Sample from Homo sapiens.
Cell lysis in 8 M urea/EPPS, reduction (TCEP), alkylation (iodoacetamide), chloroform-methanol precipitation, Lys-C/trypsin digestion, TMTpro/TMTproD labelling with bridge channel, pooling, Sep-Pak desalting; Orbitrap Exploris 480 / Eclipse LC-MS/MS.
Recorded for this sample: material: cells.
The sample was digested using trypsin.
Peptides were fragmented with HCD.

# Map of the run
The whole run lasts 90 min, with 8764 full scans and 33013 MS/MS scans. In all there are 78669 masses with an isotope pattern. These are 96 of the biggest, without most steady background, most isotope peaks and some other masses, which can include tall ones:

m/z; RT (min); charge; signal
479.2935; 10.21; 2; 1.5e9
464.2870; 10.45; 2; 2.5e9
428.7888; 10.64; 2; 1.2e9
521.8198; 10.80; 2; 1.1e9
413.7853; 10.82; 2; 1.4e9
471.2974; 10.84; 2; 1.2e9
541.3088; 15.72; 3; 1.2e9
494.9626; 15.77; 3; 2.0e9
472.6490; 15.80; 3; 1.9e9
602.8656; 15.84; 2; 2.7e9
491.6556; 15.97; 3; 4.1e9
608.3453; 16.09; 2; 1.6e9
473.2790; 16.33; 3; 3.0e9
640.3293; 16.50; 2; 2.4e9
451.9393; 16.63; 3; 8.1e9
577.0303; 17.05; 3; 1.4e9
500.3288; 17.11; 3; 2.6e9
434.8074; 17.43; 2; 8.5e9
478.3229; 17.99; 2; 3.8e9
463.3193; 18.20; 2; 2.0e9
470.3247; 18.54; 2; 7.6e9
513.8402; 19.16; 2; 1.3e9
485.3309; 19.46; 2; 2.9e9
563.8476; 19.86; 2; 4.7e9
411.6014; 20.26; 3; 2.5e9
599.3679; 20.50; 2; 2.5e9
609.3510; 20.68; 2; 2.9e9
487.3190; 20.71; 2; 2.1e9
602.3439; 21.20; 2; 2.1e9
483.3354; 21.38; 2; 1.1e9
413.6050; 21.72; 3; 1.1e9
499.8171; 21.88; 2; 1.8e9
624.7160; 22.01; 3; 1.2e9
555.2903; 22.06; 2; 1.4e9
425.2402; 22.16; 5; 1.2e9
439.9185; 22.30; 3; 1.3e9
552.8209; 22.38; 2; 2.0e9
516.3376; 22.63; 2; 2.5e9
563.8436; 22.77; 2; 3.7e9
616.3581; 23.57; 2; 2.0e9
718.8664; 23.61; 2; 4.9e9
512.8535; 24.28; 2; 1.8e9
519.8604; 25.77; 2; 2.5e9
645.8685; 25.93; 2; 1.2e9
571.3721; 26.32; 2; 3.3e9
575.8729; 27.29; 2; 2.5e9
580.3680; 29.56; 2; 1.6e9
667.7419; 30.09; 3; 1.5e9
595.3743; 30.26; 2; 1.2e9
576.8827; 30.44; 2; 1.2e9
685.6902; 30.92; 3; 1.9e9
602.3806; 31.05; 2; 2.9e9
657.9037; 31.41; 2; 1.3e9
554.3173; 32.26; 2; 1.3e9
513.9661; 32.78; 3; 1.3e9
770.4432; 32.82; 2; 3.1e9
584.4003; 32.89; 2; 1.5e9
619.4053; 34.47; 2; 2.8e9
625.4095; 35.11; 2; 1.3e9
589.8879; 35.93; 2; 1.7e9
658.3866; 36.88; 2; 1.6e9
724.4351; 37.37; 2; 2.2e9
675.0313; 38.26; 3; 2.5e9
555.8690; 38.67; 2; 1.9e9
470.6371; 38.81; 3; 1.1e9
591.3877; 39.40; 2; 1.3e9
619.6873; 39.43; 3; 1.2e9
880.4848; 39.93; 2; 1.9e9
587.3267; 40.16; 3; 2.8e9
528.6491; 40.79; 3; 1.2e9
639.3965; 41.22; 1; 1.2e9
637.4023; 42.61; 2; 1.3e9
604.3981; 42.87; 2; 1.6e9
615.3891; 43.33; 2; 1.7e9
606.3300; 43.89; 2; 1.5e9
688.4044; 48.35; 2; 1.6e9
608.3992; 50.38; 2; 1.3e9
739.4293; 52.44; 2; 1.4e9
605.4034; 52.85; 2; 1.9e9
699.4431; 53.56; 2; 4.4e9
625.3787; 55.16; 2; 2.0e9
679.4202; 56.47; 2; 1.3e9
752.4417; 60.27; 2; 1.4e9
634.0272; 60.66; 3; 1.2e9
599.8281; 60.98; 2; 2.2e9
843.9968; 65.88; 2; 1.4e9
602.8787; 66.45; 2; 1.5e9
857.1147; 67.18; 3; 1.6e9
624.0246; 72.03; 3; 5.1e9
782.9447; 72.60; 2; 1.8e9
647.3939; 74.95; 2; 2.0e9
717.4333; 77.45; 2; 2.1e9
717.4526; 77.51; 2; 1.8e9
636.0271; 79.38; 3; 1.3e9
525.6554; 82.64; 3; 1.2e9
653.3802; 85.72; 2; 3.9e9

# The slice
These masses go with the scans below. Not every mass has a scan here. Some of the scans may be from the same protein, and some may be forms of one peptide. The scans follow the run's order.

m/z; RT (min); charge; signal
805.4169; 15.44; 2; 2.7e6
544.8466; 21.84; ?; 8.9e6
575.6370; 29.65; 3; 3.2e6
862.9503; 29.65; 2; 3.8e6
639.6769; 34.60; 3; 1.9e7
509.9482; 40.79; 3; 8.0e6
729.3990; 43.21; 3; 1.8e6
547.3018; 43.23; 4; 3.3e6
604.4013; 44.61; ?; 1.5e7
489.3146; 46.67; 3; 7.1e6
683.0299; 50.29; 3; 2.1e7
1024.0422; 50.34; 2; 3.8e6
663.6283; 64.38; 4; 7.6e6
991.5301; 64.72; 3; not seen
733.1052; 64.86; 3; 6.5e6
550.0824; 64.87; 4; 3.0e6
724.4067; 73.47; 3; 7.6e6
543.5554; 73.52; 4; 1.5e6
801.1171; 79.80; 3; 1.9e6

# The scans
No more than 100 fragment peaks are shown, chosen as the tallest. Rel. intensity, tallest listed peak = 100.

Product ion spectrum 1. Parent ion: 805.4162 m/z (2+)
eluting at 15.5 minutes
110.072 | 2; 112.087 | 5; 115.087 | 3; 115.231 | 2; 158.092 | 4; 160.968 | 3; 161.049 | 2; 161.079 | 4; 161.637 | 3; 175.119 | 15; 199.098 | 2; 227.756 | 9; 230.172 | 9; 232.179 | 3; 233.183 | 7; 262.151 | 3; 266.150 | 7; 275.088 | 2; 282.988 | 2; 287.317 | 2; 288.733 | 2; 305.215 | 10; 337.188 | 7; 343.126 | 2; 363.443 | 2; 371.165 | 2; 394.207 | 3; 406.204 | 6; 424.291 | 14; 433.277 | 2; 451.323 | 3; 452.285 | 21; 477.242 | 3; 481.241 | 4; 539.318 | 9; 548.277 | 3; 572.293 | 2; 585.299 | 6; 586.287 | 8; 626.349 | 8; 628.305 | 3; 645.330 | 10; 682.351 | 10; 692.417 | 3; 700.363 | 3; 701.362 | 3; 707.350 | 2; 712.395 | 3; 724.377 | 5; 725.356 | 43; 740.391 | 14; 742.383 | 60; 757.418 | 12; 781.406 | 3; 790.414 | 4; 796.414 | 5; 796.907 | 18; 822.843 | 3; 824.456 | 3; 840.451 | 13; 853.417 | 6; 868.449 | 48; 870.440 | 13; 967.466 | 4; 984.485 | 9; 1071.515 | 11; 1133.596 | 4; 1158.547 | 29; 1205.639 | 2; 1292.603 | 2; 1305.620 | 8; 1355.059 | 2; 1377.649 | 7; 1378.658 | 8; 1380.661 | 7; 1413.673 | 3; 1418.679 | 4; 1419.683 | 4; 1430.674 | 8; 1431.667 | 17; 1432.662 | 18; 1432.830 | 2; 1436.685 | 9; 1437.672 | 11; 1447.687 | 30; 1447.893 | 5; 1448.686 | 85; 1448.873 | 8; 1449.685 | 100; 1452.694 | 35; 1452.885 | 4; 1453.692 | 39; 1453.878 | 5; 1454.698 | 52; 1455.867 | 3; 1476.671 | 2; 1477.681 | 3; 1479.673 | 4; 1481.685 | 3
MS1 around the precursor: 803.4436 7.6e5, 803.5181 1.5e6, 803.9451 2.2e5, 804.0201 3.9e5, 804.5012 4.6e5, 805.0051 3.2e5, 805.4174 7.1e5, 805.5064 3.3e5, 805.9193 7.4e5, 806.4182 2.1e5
Suggested sequence: (tmtpro)-FSSNQPPAAGSSR
Confidence: confident
Source protein: Inverted formin-2 (INF2, Q27J81)
Identified fragments:
- 175.119: y1
- 262.151: y2
- 406.204: y4
- 477.242: y5
- 548.277: y6
- 645.330: y7
- 742.383: y8
- 870.440: y9
- 984.485: y10
- 1071.515: y11
- 1158.547: y12
- 452.285: b1
- 539.318: b2
- 626.349: b3
- 740.391: b4
- 868.449: b5
- 1133.596: b8
- 158.092: y1-NH3
- 628.305: y7-NH3
- 724.377: y8-H2O
- 725.356: y8-NH3
- 853.417: y9-NH3
- 967.466: y10-NH3
- 1418.679: b12-NH3
- 424.291: a1
- 712.395: a4
- 840.451: a5
- 796.414: precursor-H2O 2+
- 796.907: precursor-NH3 2+
- 266.150: int. PPA
- 337.188: int. PPAA
- 394.207: int. QPPA
- 481.241: int. PPAAGS
- 112.087: imm R-NH3
- 305.215: tag ion
- 1419.683: b12-NH3 M+1

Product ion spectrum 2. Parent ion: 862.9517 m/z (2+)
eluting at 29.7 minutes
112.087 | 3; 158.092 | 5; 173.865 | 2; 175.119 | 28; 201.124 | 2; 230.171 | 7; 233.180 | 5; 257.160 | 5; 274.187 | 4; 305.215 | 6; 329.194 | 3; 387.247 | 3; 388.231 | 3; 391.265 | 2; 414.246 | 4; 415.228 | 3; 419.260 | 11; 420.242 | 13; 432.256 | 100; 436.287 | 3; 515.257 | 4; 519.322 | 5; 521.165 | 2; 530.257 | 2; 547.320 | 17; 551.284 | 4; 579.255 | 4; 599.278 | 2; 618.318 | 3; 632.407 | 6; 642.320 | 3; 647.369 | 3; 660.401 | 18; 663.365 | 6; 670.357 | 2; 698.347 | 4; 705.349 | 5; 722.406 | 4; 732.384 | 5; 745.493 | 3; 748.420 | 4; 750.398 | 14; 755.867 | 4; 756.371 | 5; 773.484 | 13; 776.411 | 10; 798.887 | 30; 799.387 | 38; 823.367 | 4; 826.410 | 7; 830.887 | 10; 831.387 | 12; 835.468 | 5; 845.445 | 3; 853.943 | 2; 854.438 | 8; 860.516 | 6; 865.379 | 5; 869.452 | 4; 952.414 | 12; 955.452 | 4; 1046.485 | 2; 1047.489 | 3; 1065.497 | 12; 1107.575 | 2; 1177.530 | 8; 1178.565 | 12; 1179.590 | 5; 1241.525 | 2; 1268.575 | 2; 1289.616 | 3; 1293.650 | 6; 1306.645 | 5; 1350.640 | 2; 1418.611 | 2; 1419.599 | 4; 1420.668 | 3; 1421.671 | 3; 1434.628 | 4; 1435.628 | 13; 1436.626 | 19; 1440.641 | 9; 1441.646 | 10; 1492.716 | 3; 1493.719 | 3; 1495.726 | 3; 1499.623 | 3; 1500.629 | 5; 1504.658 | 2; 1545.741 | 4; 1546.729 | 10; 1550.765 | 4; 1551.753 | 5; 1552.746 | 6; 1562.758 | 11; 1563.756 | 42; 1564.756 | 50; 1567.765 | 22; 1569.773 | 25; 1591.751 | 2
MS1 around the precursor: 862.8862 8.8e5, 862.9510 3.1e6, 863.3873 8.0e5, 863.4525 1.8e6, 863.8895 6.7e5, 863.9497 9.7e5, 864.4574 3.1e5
Suggested sequence: (tmtpro)-NQLLSC(cam)SADGTVR
Confidence: confident
Source protein: Striatin-3 (STRN3, Q13033)
Identified fragments:
- 175.119: y1
- 274.187: y2
- 432.256: y4
- 618.318: y6
- 705.349: y7
- 865.379: y8
- 952.414: y9
- 1065.497: y10
- 1178.565: y11
- 1306.645: y12
- 419.260: b1
- 547.320: b2
- 660.401: b3
- 773.484: b4
- 860.516: b5
- 1107.575: b7
- 1293.650: b9
- 1350.640: b10
- 1550.765: b12
- 158.092: y1-NH3
- 257.160: y2-NH3
- 414.246: y4-H2O
- 415.228: y4-NH3
- 530.257: y5-NH3
- 1047.489: y10-H2O
- 1289.616: y12-NH3
- 391.265: a1
- 519.322: a2
- 632.407: a3
- 745.493: a4
- 853.943: precursor-H2O 2+
- 854.438: precursor-NH3 2+
- 112.087: imm R-NH3
- 305.215: tag ion

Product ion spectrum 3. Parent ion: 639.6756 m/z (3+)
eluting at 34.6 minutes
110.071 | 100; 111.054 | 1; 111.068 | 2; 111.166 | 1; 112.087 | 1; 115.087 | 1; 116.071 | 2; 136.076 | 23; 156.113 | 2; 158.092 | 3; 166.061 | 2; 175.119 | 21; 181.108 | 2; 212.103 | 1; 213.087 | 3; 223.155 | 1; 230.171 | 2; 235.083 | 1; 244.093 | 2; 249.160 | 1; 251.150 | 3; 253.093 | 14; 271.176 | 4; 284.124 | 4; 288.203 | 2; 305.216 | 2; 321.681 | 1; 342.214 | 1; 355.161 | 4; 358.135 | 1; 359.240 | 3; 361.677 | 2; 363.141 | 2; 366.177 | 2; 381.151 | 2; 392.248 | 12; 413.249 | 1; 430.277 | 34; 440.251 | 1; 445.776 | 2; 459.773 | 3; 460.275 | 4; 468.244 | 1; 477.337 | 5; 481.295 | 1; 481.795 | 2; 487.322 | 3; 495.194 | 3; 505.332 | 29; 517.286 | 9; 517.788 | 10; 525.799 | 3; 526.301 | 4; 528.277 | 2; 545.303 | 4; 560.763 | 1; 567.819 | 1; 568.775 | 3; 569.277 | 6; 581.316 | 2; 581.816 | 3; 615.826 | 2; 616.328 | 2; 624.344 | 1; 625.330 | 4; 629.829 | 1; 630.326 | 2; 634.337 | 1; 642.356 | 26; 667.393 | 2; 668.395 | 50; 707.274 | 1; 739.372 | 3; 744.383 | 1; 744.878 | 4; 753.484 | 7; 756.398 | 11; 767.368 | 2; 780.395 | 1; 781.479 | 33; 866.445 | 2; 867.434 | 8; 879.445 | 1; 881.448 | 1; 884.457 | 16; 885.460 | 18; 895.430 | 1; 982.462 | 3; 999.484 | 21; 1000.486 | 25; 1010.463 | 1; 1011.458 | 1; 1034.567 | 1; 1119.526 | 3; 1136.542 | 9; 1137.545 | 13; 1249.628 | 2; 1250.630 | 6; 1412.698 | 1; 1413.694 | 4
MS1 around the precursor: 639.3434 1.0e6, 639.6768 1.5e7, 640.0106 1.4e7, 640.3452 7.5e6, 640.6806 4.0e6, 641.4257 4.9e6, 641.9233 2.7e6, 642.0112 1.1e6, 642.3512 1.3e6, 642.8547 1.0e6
Suggested sequence: (tmtpro)-SIYLHDQNPDAALR
Confidence: confident
Source protein: Coatomer subunit epsilon (COPE, O14579)
Identified fragments:
- 175.119: y1
- 288.203: y2
- 359.240: y3
- 430.277: y4
- 545.303: y5
- 642.356: y6
- 321.681: y6 2+
- 756.398: y7
- 884.457: y8
- 999.484: y9
- 1136.542: y10
- 568.775: y10 2+
- 1249.628: y11
- 1412.698: y12
- 392.248: b1
- 505.332: b2
- 668.395: b3
- 781.479: b4
- 459.773: b5 2+
- 517.286: b6 2+
- 581.316: b7 2+
- 744.383: b10 2+
- 158.092: y1-NH3
- 271.176: y2-NH3
- 342.214: y3-NH3
- 413.249: y4-NH3
- 528.277: y5-NH3
- 624.344: y6-H2O
- 739.372: y7-NH3
- 866.445: y8-H2O
- 867.434: y8-NH3
- 982.462: y9-NH3
- 1119.526: y10-NH3
- 487.322: b2-H2O
- 629.829: b8-NH3 2+
- 477.337: a2
- 753.484: a4
- 212.103: int. NP
- 213.087: int. PD
- 223.155: int. LH-CO
- 244.093: int. DQ
- 251.150: int. LH
- 253.093: int. HD
- 284.124: int. PDA
- 355.161: int. PDAA
- 358.135: int. DQN
- 366.177: int. LHD
- 381.151: int. HDQ
- 468.244: int. PDAAL
- 495.194: int. HDQN
- 110.071: imm H
- 112.087: imm R-NH3
- 136.076: imm Y
- 305.216: tag ion
- 517.788: b6 2+ M+1
- 630.326: b8-NH3 2+ M+1
- 885.460: y8 M+1
- 1000.486: y9 M+1
- 1137.545: y10 M+1

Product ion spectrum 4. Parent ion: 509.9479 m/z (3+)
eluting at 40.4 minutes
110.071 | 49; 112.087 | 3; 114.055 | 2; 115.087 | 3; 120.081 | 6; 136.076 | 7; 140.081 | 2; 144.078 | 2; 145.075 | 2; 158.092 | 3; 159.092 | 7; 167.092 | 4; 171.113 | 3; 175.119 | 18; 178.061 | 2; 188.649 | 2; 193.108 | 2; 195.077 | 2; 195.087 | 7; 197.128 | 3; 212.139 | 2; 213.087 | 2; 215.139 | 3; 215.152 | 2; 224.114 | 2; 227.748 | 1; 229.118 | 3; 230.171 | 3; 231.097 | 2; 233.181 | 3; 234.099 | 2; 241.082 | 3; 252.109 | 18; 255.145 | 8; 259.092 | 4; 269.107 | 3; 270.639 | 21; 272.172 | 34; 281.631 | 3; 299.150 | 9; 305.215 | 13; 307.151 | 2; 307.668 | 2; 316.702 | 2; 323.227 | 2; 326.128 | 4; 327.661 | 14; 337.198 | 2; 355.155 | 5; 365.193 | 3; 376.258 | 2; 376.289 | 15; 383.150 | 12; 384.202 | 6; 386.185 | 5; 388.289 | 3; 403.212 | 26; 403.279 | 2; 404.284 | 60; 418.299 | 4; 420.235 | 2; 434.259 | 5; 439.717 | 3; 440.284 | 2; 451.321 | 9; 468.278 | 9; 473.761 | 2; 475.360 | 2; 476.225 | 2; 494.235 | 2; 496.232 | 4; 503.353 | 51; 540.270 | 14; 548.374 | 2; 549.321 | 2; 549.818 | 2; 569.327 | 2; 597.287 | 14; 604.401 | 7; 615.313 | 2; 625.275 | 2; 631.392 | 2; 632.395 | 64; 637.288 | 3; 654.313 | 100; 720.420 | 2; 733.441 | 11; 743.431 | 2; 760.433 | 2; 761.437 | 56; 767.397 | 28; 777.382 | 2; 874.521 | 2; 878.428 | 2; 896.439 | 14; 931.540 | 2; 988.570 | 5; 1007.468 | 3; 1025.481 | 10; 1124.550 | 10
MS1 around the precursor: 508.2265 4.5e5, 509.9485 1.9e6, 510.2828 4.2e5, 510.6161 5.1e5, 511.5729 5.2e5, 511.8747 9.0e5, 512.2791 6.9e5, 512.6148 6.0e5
Suggested sequence: (tmtpro)-VVEELGGHMPR
Confidence: confident
Source protein: Adenine DNA glycosylase (MUTYH, Q9UIF7)
Identified fragments:
- 175.119: y1
- 272.172: y2
- 403.212: y3
- 540.270: y4
- 270.639: y4 2+
- 597.287: y5
- 299.150: y5 2+
- 654.313: y6
- 327.661: y6 2+
- 767.397: y7
- 384.202: y7 2+
- 896.439: y8
- 1025.481: y9
- 1124.550: y10
- 404.284: b1
- 503.353: b2
- 632.395: b3
- 761.437: b4
- 874.521: b5
- 931.540: b6
- 988.570: b7
- 158.092: y1-NH3
- 255.145: y2-NH3
- 386.185: y3-NH3
- 637.288: y6-NH3
- 878.428: y8-H2O
- 439.717: y8-H2O 2+
- 1007.468: y9-H2O
- 743.431: b4-H2O
- 376.289: a1
- 475.360: a2
- 604.401: a3
- 733.441: a4
- 167.092: int. GH-CO
- 171.113: int. LG
- 195.087: int. GH
- 229.118: int. VE
- 231.097: int. EE-CO
- 241.082: int. EE-H2O
- 252.109: int. GGH
- 259.092: int. EE
- 269.107: int. HM
- 326.128: int. GHM
- 365.193: int. LGGH
- 383.150: int. GGHM
- 110.071: imm H
- 112.087: imm R-NH3
- 305.215: tag ion

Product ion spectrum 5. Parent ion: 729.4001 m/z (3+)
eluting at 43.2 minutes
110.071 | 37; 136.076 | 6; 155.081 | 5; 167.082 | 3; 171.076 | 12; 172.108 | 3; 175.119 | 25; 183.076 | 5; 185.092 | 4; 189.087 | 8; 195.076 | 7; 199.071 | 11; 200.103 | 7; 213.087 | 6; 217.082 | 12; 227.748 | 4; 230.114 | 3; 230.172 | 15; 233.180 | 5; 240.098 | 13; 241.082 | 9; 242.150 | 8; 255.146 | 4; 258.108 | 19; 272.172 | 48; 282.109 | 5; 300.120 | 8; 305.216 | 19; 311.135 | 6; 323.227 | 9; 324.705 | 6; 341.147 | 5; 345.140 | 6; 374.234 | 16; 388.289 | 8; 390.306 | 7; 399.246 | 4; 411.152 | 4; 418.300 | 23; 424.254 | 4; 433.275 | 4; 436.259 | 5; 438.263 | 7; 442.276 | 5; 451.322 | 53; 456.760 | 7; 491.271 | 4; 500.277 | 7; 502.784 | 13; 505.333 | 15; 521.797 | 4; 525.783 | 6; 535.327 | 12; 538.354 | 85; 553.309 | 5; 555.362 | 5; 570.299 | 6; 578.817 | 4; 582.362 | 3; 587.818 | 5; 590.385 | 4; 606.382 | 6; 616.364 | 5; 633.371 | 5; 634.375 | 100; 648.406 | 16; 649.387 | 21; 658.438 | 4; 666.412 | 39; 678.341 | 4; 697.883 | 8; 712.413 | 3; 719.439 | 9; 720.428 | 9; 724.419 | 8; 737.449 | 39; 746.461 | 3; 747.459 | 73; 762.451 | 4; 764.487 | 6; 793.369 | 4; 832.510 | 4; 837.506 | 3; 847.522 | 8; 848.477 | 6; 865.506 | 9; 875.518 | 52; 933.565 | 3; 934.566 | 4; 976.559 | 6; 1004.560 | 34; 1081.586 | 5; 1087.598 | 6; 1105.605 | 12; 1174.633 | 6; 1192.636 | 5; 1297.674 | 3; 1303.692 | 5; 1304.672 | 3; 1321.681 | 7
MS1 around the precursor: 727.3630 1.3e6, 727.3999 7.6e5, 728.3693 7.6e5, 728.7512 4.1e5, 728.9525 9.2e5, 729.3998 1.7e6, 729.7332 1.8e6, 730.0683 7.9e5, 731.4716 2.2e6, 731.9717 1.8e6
Suggested sequence: (tmtpro)-LSELQETSEQAQSK(tmtpro)
Confidence: confident
Source protein: FK506-binding protein 15 (FKBP15, Q5T1M5)
Identified fragments:
- 451.322: y1
- 538.354: y2
- 666.412: y3
- 737.449: y4
- 865.506: y5
- 1081.586: y7
- 418.300: b1
- 505.333: b2
- 634.375: b3
- 747.459: b4
- 875.518: b5
- 1004.560: b6
- 1105.605: b7
- 1192.636: b8
- 1321.681: b9
- 648.406: y3-H2O
- 649.387: y3-NH3
- 324.705: y3-H2O 2+
- 719.439: y4-H2O
- 720.428: y4-NH3
- 848.477: y5-NH3
- 424.254: y5-H2O 2+
- 616.364: b3-H2O
- 1087.598: b7-H2O
- 1174.633: b8-H2O
- 1304.672: b9-NH3
- 390.306: a1
- 606.382: a3
- 847.522: a5
- 976.559: a6
- 171.076: int. TS-H2O
- 172.108: int. QA-CO
- 189.087: int. TS
- 199.071: int. SE-H2O
- 200.103: int. QA
- 217.082: int. SE
- 230.114: int. QE-CO
- 240.098: int. QE-H2O
- 242.150: int. LQ
- 258.108: int. QE
- 345.140: int. SEQ
- 305.216: tag ion

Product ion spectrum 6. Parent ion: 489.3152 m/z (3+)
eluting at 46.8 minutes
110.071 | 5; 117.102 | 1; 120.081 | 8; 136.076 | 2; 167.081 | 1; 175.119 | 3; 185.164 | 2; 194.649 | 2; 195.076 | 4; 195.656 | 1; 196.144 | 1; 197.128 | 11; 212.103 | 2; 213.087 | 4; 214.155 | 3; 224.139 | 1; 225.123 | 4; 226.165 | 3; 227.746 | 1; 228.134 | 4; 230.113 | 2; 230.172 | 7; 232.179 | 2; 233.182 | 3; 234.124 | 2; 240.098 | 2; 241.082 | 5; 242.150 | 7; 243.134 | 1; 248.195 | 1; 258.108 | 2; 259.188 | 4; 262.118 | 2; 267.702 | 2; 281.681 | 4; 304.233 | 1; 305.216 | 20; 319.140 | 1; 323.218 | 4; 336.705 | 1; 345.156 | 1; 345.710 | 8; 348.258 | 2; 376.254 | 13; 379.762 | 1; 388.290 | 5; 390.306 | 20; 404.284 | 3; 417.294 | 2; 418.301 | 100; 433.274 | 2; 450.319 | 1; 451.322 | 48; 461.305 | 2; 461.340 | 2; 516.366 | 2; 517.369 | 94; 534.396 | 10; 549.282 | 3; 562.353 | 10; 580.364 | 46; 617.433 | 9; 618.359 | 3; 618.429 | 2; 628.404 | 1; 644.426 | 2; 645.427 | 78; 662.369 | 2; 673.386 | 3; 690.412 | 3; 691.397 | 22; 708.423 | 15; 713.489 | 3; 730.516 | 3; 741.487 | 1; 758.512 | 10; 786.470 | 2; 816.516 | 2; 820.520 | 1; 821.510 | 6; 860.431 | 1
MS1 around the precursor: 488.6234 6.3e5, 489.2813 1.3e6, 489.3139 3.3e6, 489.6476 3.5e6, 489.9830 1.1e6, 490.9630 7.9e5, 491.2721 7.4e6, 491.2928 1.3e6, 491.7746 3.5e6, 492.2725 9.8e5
Suggested sequence: (tmtpro)-LVQLQEK(tmtpro)
Confidence: tentative
Could also be: (tmtpro)-IVQLQEK(tmtpro) [doubtful]
Source protein: FK506-binding protein 15 (FKBP15, Q5T1M5) (or a close relative)
Identified fragments for the first candidate:
- 451.322: y1
- 226.165: y1 2+
- 580.364: y2
- 708.423: y3
- 821.510: y4
- 418.301: b1
- 517.369: b2
- 645.427: b3
- 758.512: b4
- 562.353: y2-H2O
- 281.681: y2-H2O 2+
- 690.412: y3-H2O
- 691.397: y3-NH3
- 345.710: y3-H2O 2+
- 628.404: b3-NH3
- 741.487: b4-NH3
- 390.306: a1
- 617.433: a3
- 730.516: a4
- 214.155: int. QL-CO
- 228.134: int. VQ
- 230.113: int. QE-CO
- 240.098: int. QE-H2O
- 242.150: int. QL
- 258.108: int. QE
- 305.216: tag ion

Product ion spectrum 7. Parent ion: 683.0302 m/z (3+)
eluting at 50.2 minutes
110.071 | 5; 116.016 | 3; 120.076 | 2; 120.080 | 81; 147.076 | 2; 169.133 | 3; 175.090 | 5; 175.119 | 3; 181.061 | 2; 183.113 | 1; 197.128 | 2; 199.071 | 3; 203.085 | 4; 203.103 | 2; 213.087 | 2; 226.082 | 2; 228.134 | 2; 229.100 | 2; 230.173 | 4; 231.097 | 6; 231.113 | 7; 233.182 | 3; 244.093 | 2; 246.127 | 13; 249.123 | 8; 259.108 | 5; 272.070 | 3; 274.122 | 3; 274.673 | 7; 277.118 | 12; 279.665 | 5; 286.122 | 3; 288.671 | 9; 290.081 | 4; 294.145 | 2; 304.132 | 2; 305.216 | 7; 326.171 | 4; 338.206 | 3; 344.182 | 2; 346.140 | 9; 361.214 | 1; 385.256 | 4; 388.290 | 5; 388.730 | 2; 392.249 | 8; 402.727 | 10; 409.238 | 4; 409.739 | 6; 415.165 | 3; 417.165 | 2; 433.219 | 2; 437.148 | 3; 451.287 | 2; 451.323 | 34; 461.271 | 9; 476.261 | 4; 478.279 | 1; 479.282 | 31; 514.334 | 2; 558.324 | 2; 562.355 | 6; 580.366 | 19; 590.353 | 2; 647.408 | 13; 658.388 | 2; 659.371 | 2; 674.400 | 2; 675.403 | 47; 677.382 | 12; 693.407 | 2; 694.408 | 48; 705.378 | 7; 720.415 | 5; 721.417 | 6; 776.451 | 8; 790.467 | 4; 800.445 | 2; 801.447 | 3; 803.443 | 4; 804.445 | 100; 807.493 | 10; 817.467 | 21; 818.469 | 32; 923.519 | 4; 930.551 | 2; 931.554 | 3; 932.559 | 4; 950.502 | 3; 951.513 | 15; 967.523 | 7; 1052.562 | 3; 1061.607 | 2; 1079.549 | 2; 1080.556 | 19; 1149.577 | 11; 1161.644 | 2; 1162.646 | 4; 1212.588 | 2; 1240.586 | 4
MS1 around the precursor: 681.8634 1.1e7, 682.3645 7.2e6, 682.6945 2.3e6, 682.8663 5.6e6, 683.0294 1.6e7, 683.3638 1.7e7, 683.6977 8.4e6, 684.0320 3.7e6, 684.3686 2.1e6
Suggested sequence: (tmtpro)-SSPVEFEC(cam)INEK(tmtpro)
Confidence: confident
Source protein: Copine-3 (CPNE3, O75131)
Identified fragments:
- 451.323: y1
- 580.366: y2
- 694.408: y3
- 807.493: y4
- 967.523: y5
- 392.249: b1
- 479.282: b2
- 675.403: b4
- 804.445: b5
- 951.513: b6
- 1080.556: b7
- 1240.586: b8
- 562.355: y2-H2O
- 677.382: y3-NH3
- 790.467: y4-NH3
- 950.502: y5-NH3
- 1079.549: y6-NH3
- 461.271: b2-H2O
- 558.324: b3-H2O
- 451.287: a2
- 647.408: a4
- 776.451: a5
- 923.519: a6
- 1052.562: a7
- 1212.588: a8
- 169.133: int. PV-CO
- 197.128: int. PV
- 226.082: int. NE-H2O
- 228.134: int. IN
- 244.093: int. NE
- 246.127: int. C(cam)I-CO
- 249.123: int. EF-CO
- 259.108: int. EF-H2O
- 272.070: int. EC(cam)-H2O
- 274.122: int. C(cam)I
- 277.118: int. EF
- 290.081: int. EC(cam)
- 326.171: int. PVE
- 437.148: int. FEC(cam)
- 120.080: imm F
- 305.216: tag ion

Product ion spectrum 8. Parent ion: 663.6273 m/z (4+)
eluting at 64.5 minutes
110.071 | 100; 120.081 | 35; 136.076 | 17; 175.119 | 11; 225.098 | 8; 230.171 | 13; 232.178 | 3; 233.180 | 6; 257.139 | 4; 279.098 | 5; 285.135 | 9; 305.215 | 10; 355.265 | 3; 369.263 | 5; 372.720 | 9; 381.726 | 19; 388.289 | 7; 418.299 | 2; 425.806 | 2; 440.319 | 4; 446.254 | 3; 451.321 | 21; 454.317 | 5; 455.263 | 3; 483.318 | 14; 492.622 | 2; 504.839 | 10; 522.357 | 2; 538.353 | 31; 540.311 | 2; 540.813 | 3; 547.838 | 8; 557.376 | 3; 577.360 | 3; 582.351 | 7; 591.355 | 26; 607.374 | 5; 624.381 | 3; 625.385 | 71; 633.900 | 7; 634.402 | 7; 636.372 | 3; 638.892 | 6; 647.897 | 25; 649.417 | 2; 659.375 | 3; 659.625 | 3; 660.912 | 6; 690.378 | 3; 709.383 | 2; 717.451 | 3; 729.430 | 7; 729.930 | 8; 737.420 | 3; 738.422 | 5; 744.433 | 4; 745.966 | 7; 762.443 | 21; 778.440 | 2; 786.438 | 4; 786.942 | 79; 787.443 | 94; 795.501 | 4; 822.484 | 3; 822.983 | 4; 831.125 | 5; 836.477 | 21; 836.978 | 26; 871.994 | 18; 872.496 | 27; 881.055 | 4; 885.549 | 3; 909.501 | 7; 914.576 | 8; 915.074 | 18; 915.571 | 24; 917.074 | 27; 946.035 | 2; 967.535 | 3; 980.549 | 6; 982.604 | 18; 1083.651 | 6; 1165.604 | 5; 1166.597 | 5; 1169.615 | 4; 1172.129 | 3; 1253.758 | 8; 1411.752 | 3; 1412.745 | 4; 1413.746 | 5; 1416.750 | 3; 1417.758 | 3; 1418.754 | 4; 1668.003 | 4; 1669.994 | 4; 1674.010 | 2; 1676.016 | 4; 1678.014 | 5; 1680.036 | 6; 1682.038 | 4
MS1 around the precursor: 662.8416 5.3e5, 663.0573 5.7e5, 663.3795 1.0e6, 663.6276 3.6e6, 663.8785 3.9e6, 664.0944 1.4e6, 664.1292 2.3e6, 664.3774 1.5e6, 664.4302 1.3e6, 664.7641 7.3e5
Suggested sequence: (tmtpro)-K(tmtpro)LDESIYDVAFHSSK(tmtpro)
Confidence: confident
Source protein: Striatin-3 (STRN3, Q13033)
Identified fragments:
- 451.321: y1
- 538.353: y2
- 625.385: y3
- 762.443: y4
- 381.726: y4 2+
- 455.263: y5 2+
- 980.549: y6
- 540.311: y7 2+
- 369.263: b1 2+
- 425.806: b2 2+
- 483.318: b3 2+
- 547.838: b4 2+
- 591.355: b5 2+
- 647.897: b6 2+
- 729.430: b7 2+
- 786.942: b8 2+
- 836.477: b9 2+
- 871.994: b10 2+
- 607.374: y3-H2O
- 744.433: y4-H2O
- 372.720: y4-H2O 2+
- 446.254: y5-H2O 2+
- 582.351: b5-H2O 2+
- 638.892: b6-H2O 2+
- 659.375: precursor-NH3 4+
- 225.098: int. HS
- 257.139: int. FH-CO
- 279.098: int. YD
- 285.135: int. FH
- 110.071: imm H
- 120.081: imm F
- 136.076: imm Y
- 305.215: tag ion
- 540.813: y7 2+ M+1
- 659.625: precursor-NH3 4+ M+1
- 729.930: b7 2+ M+1
- 787.443: b8 2+ M+1
- 836.978: b9 2+ M+1
- 872.496: b10 2+ M+1

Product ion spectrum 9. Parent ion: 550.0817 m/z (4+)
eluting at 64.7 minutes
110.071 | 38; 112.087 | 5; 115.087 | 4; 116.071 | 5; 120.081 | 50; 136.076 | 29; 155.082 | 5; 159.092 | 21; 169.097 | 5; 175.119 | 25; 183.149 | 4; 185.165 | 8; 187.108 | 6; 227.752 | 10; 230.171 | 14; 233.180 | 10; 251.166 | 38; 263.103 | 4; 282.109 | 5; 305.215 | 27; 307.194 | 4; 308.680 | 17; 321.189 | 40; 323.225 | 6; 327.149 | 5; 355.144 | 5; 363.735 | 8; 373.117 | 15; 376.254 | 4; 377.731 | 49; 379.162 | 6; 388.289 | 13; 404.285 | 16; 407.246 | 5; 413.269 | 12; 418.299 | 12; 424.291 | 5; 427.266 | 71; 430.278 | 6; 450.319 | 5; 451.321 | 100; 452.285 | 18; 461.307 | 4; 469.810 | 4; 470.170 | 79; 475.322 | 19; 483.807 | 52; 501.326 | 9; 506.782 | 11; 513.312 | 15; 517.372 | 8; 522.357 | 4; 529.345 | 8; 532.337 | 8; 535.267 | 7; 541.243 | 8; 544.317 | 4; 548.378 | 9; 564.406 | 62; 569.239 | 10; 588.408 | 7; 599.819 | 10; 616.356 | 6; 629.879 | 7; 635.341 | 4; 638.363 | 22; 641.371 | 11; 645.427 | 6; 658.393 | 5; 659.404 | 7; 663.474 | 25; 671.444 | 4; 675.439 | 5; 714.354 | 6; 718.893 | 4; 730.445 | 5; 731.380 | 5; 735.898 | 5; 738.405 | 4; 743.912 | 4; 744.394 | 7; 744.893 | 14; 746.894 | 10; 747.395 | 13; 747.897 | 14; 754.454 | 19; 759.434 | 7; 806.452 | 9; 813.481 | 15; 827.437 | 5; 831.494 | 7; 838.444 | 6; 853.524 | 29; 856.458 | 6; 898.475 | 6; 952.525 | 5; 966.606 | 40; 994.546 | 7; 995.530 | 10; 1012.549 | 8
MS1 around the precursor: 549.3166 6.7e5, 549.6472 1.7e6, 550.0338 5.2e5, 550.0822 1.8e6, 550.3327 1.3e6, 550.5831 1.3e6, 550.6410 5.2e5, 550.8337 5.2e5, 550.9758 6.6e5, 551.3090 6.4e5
Suggested sequence: (tmtpro)-AHQLVLPPC(cam)DVVIK(tmtpro)
Confidence: confident
Source protein: Constitutive coactivator of PPAR-gamma-like protein 1 (FAM120A, Q9NZB2) (or a close relative)
Identified fragments:
- 451.321: y1
- 564.406: y2
- 663.474: y3
- 616.356: y8 2+
- 376.254: b1
- 513.312: b2
- 641.371: b3
- 321.189: b3 2+
- 754.454: b4
- 377.731: b4 2+
- 853.524: b5
- 427.266: b5 2+
- 966.606: b6
- 483.807: b6 2+
- 532.337: b7 2+
- 355.144: int. PPC(cam)
- 373.117: int. PC(cam)D
- 470.170: int. PPC(cam)D
- 569.239: int. PPC(cam)DV
- 110.071: imm H
- 305.215: tag ion

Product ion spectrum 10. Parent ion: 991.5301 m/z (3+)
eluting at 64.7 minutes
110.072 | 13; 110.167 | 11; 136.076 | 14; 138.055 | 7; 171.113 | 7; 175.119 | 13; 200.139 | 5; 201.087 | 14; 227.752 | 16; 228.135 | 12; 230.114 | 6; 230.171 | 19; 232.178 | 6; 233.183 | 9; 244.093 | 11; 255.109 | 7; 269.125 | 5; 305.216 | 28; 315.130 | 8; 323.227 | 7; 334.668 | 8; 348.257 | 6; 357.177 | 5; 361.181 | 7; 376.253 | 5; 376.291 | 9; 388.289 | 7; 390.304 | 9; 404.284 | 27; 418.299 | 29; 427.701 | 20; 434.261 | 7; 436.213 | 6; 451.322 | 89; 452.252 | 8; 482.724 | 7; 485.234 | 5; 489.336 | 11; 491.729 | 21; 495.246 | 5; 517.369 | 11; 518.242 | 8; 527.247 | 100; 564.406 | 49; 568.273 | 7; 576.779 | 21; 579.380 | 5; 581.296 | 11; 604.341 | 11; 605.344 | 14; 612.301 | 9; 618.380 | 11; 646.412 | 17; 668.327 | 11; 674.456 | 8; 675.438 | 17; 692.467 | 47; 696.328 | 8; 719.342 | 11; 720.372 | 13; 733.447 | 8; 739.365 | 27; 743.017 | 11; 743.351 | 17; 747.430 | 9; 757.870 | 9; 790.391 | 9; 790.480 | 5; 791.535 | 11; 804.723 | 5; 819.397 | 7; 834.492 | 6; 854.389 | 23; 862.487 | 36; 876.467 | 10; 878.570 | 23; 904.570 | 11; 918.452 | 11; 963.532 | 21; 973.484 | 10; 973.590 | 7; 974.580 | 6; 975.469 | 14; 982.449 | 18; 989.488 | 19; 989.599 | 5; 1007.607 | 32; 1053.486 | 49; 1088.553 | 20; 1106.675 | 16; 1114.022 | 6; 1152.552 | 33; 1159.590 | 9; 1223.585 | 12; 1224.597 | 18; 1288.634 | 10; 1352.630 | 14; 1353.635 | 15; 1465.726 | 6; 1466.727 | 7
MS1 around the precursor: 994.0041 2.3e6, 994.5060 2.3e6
Suggested sequence: (tmtpro)-M(ox)ESADQAVAELNGTQVESVQLK(tmtpro) as its M+1 isotope
Confidence: fairly confident
Could also be: (tmtpro)-M(ox)ESADQAVAELN(deam)GTQVESVQLK(tmtpro) [doubtful]
Source protein: Negative elongation factor E (NELFE, P18615)
Identified fragments for the first candidate:
- 451.322: y1
- 564.406: y2
- 692.467: y3
- 791.535: y4
- 878.570: y5
- 1007.607: y6
- 1106.675: y7
- 452.252: b1
- 581.296: b2
- 668.327: b3
- 739.365: b4
- 854.389: b5
- 982.449: b6
- 1053.486: b7
- 1152.552: b8
- 1223.585: b9
- 1352.630: b10
- 1465.726: b11
- 674.456: y3-H2O
- 675.438: y3-NH3
- 989.599: y6-H2O
- 790.391: b5-CH4SO
- 918.452: b6-CH4SO
- 989.488: b7-CH4SO
- 1088.553: b8-CH4SO
- 1159.590: b9-CH4SO
- 1288.634: b10-CH4SO
- 315.130: int. ADQ
- 357.177: int. ELN
- 305.216: tag ion
- 1224.597: b9 M+1
- 1353.635: b10 M+1
- 1466.727: b11 M+1

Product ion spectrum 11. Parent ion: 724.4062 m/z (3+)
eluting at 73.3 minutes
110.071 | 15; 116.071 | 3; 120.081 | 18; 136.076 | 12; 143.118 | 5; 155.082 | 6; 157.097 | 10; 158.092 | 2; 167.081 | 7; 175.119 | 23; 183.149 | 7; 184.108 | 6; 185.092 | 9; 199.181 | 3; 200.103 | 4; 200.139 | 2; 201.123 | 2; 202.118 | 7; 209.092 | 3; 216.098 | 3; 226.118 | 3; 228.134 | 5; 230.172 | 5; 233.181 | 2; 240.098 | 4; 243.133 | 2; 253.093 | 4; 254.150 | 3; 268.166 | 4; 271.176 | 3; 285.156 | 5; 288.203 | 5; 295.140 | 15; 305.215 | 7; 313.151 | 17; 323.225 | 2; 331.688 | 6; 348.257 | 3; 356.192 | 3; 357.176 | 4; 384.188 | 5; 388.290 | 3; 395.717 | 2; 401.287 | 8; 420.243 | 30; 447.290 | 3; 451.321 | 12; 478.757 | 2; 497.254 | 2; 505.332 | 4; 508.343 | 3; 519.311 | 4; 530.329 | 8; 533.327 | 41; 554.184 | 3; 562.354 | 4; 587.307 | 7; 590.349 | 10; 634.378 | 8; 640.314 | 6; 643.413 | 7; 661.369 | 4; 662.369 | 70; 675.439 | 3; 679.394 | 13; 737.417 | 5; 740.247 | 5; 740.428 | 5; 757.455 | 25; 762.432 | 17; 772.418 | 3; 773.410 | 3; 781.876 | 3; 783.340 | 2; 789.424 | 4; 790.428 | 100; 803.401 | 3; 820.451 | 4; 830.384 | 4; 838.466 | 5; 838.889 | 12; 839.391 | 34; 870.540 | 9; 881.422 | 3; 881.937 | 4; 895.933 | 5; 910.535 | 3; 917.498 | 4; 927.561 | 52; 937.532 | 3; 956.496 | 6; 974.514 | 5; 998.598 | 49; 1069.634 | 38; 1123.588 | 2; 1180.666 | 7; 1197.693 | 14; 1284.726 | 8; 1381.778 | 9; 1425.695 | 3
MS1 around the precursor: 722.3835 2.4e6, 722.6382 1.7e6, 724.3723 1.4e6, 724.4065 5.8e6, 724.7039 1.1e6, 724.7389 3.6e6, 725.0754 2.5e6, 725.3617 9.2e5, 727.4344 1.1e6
Suggested sequence: (tmtpro)-DLEQPSQAAGINLEIIR
Confidence: confident
Source protein: Inverted formin-2 (INF2, Q27J81)
Identified fragments:
- 175.119: y1
- 288.203: y2
- 401.287: y3
- 530.329: y4
- 643.413: y5
- 757.455: y6
- 870.540: y7
- 927.561: y8
- 998.598: y9
- 1069.634: y10
- 1197.693: y11
- 1284.726: y12
- 1381.778: y13
- 420.243: b1
- 533.327: b2
- 662.369: b3
- 790.428: b4
- 974.514: b6
- 158.092: y1-NH3
- 271.176: y2-NH3
- 740.428: y6-NH3
- 910.535: y8-NH3
- 1180.666: y11-NH3
- 590.349: y11-H2O 2+
- 772.418: b4-H2O
- 956.496: b6-H2O
- 505.332: a2
- 634.378: a3
- 762.432: a4
- 157.097: int. PS-CO
- 167.081: int. PS-H2O
- 185.092: int. PS
- 200.103: int. QA
- 200.139: int. IN-CO
- 216.098: int. SQ
- 226.118: int. QP
- 228.134: int. IN
- 243.133: int. LE
- 285.156: int. GIN
- 295.140: int. QPS-H2O
- 313.151: int. QPS
- 356.192: int. AGIN
- 357.176: int. NLE
- 384.188: int. PSQA
- 305.215: tag ion

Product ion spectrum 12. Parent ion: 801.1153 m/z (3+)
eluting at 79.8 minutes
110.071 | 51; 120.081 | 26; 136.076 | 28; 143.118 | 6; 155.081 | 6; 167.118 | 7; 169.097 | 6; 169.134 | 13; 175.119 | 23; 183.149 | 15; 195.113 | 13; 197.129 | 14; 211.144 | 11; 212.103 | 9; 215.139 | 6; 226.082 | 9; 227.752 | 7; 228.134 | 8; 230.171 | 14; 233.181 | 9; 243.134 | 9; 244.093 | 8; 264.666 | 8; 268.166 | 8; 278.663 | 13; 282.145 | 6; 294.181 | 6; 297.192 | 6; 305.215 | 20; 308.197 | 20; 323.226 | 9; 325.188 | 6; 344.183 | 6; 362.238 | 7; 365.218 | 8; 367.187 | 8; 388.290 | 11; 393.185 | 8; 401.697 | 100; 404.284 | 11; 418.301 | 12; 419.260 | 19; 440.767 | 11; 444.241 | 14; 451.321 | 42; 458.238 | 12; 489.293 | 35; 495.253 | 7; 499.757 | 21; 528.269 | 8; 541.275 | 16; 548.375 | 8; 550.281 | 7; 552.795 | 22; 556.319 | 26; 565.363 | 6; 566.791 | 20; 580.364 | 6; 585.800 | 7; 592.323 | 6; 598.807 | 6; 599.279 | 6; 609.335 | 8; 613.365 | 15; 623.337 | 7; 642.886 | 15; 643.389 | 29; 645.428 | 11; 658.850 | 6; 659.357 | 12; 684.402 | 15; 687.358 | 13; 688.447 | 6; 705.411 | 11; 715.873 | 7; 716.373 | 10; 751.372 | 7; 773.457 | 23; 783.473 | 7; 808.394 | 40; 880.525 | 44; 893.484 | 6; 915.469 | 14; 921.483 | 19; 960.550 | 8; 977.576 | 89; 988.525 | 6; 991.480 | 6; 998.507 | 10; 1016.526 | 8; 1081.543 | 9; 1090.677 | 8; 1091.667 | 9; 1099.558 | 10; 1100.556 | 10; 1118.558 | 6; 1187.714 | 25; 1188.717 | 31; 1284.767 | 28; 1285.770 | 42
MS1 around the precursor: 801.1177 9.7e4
Suggested sequence: (tmtpro)-NHMDITTPPLPPVAPEVLR
Confidence: confident
Source protein: Constitutive coactivator of PPAR-gamma-like protein 1 (FAM120A, Q9NZB2)
Identified fragments:
- 175.119: y1
- 613.365: y5
- 684.402: y6
- 783.473: y7
- 880.525: y8
- 440.767: y8 2+
- 977.576: y9
- 489.293: y9 2+
- 1187.714: y11
- 1284.767: y12
- 642.886: y12 2+
- 419.260: b1
- 556.319: b2
- 278.663: b2 2+
- 687.358: b3
- 344.183: b3 2+
- 401.697: b4 2+
- 915.469: b5
- 458.238: b5 2+
- 1016.526: b6
- 960.550: y9-NH3
- 393.185: b4-NH3 2+
- 998.507: b6-H2O
- 499.757: b6-H2O 2+
- 1099.558: b7-H2O
- 550.281: b7-H2O 2+
- 598.807: b8-H2O 2+
- 659.357: a3
- 988.525: a6
- 167.118: int. PP-CO
- 169.097: int. AP
- 169.134: int. PV-CO
- 183.149: int. PL-CO
- 195.113: int. PP
- 197.129: int. PV
- 211.144: int. PL
- 215.139: int. IT
- 268.166: int. PVA
- 294.181: int. PPV
- 308.197: int. PPL
- 365.218: int. PPVA
- 110.071: imm H
- 305.215: tag ion
- 1100.556: b7-H2O M+1
- 1188.717: y11 M+1
- 1285.770: y12 M+1

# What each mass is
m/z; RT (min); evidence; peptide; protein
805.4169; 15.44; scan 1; (tmtpro)-FSSNQPPAAGSSR; INF2
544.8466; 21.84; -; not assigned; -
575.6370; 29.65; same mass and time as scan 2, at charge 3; (tmtpro)-NQLLSC(cam)SADGTVR; STRN3
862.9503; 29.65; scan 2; (tmtpro)-NQLLSC(cam)SADGTVR; STRN3
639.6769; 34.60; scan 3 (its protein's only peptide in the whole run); (tmtpro)-SIYLHDQNPDAALR; COPE (rests on one peptide)
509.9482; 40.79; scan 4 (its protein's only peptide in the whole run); (tmtpro)-VVEELGGHMPR; MUTYH (rests on one peptide)
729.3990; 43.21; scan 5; (tmtpro)-LSELQETSEQAQSK(tmtpro); FKBP15
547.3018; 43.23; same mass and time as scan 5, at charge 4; (tmtpro)-LSELQETSEQAQSK(tmtpro); FKBP15
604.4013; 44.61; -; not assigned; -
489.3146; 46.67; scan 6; (tmtpro)-LVQLQEK(tmtpro) (I or L uncertain); FKBP15 (or a close relative)
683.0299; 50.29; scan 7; (tmtpro)-SSPVEFEC(cam)INEK(tmtpro); CPNE3
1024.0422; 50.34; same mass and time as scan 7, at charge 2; (tmtpro)-SSPVEFEC(cam)INEK(tmtpro); CPNE3
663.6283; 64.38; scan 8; (tmtpro)-K(tmtpro)LDESIYDVAFHSSK(tmtpro); STRN3
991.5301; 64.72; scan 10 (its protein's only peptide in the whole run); (tmtpro)-M(ox)ESADQAVAELNGTQVESVQLK(tmtpro) as its M+1 isotope; NELFE (rests on one peptide)
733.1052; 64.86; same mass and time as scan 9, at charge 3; (tmtpro)-AHQLVLPPC(cam)DVVIK(tmtpro); FAM120A (or a close relative)
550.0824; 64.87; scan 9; (tmtpro)-AHQLVLPPC(cam)DVVIK(tmtpro); FAM120A (or a close relative)
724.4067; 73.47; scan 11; (tmtpro)-DLEQPSQAAGINLEIIR; INF2
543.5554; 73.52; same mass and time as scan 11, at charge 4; (tmtpro)-DLEQPSQAAGINLEIIR; INF2
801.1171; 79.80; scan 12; (tmtpro)-NHMDITTPPLPPVAPEVLR; FAM120A

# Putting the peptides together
- Scans 1 and 11: 2 peptides of Inverted formin-2 (INF2, Q27J81). These scans cover residues 821-837 and 1116-1128 of its 1249 residues.
- Scans 2 and 8: 2 peptides of Striatin-3 (STRN3, Q13033). These scans cover residues 599-611 and 767-781 of its 797 residues.
- Scans 5 and 6: 2 peptides of FK506-binding protein 15 (FKBP15, Q5T1M5). These scans cover residues 694-707 and 838-844 of its 1219 residues. 1 of the peptides could also come from a close relative.
- Scans 9 and 12: 2 peptides of Constitutive coactivator of PPAR-gamma-like protein 1 (FAM120A, Q9NZB2). These scans cover residues 271-284 and 539-557 of its 1118 residues. 1 of the peptides could also come from a close relative.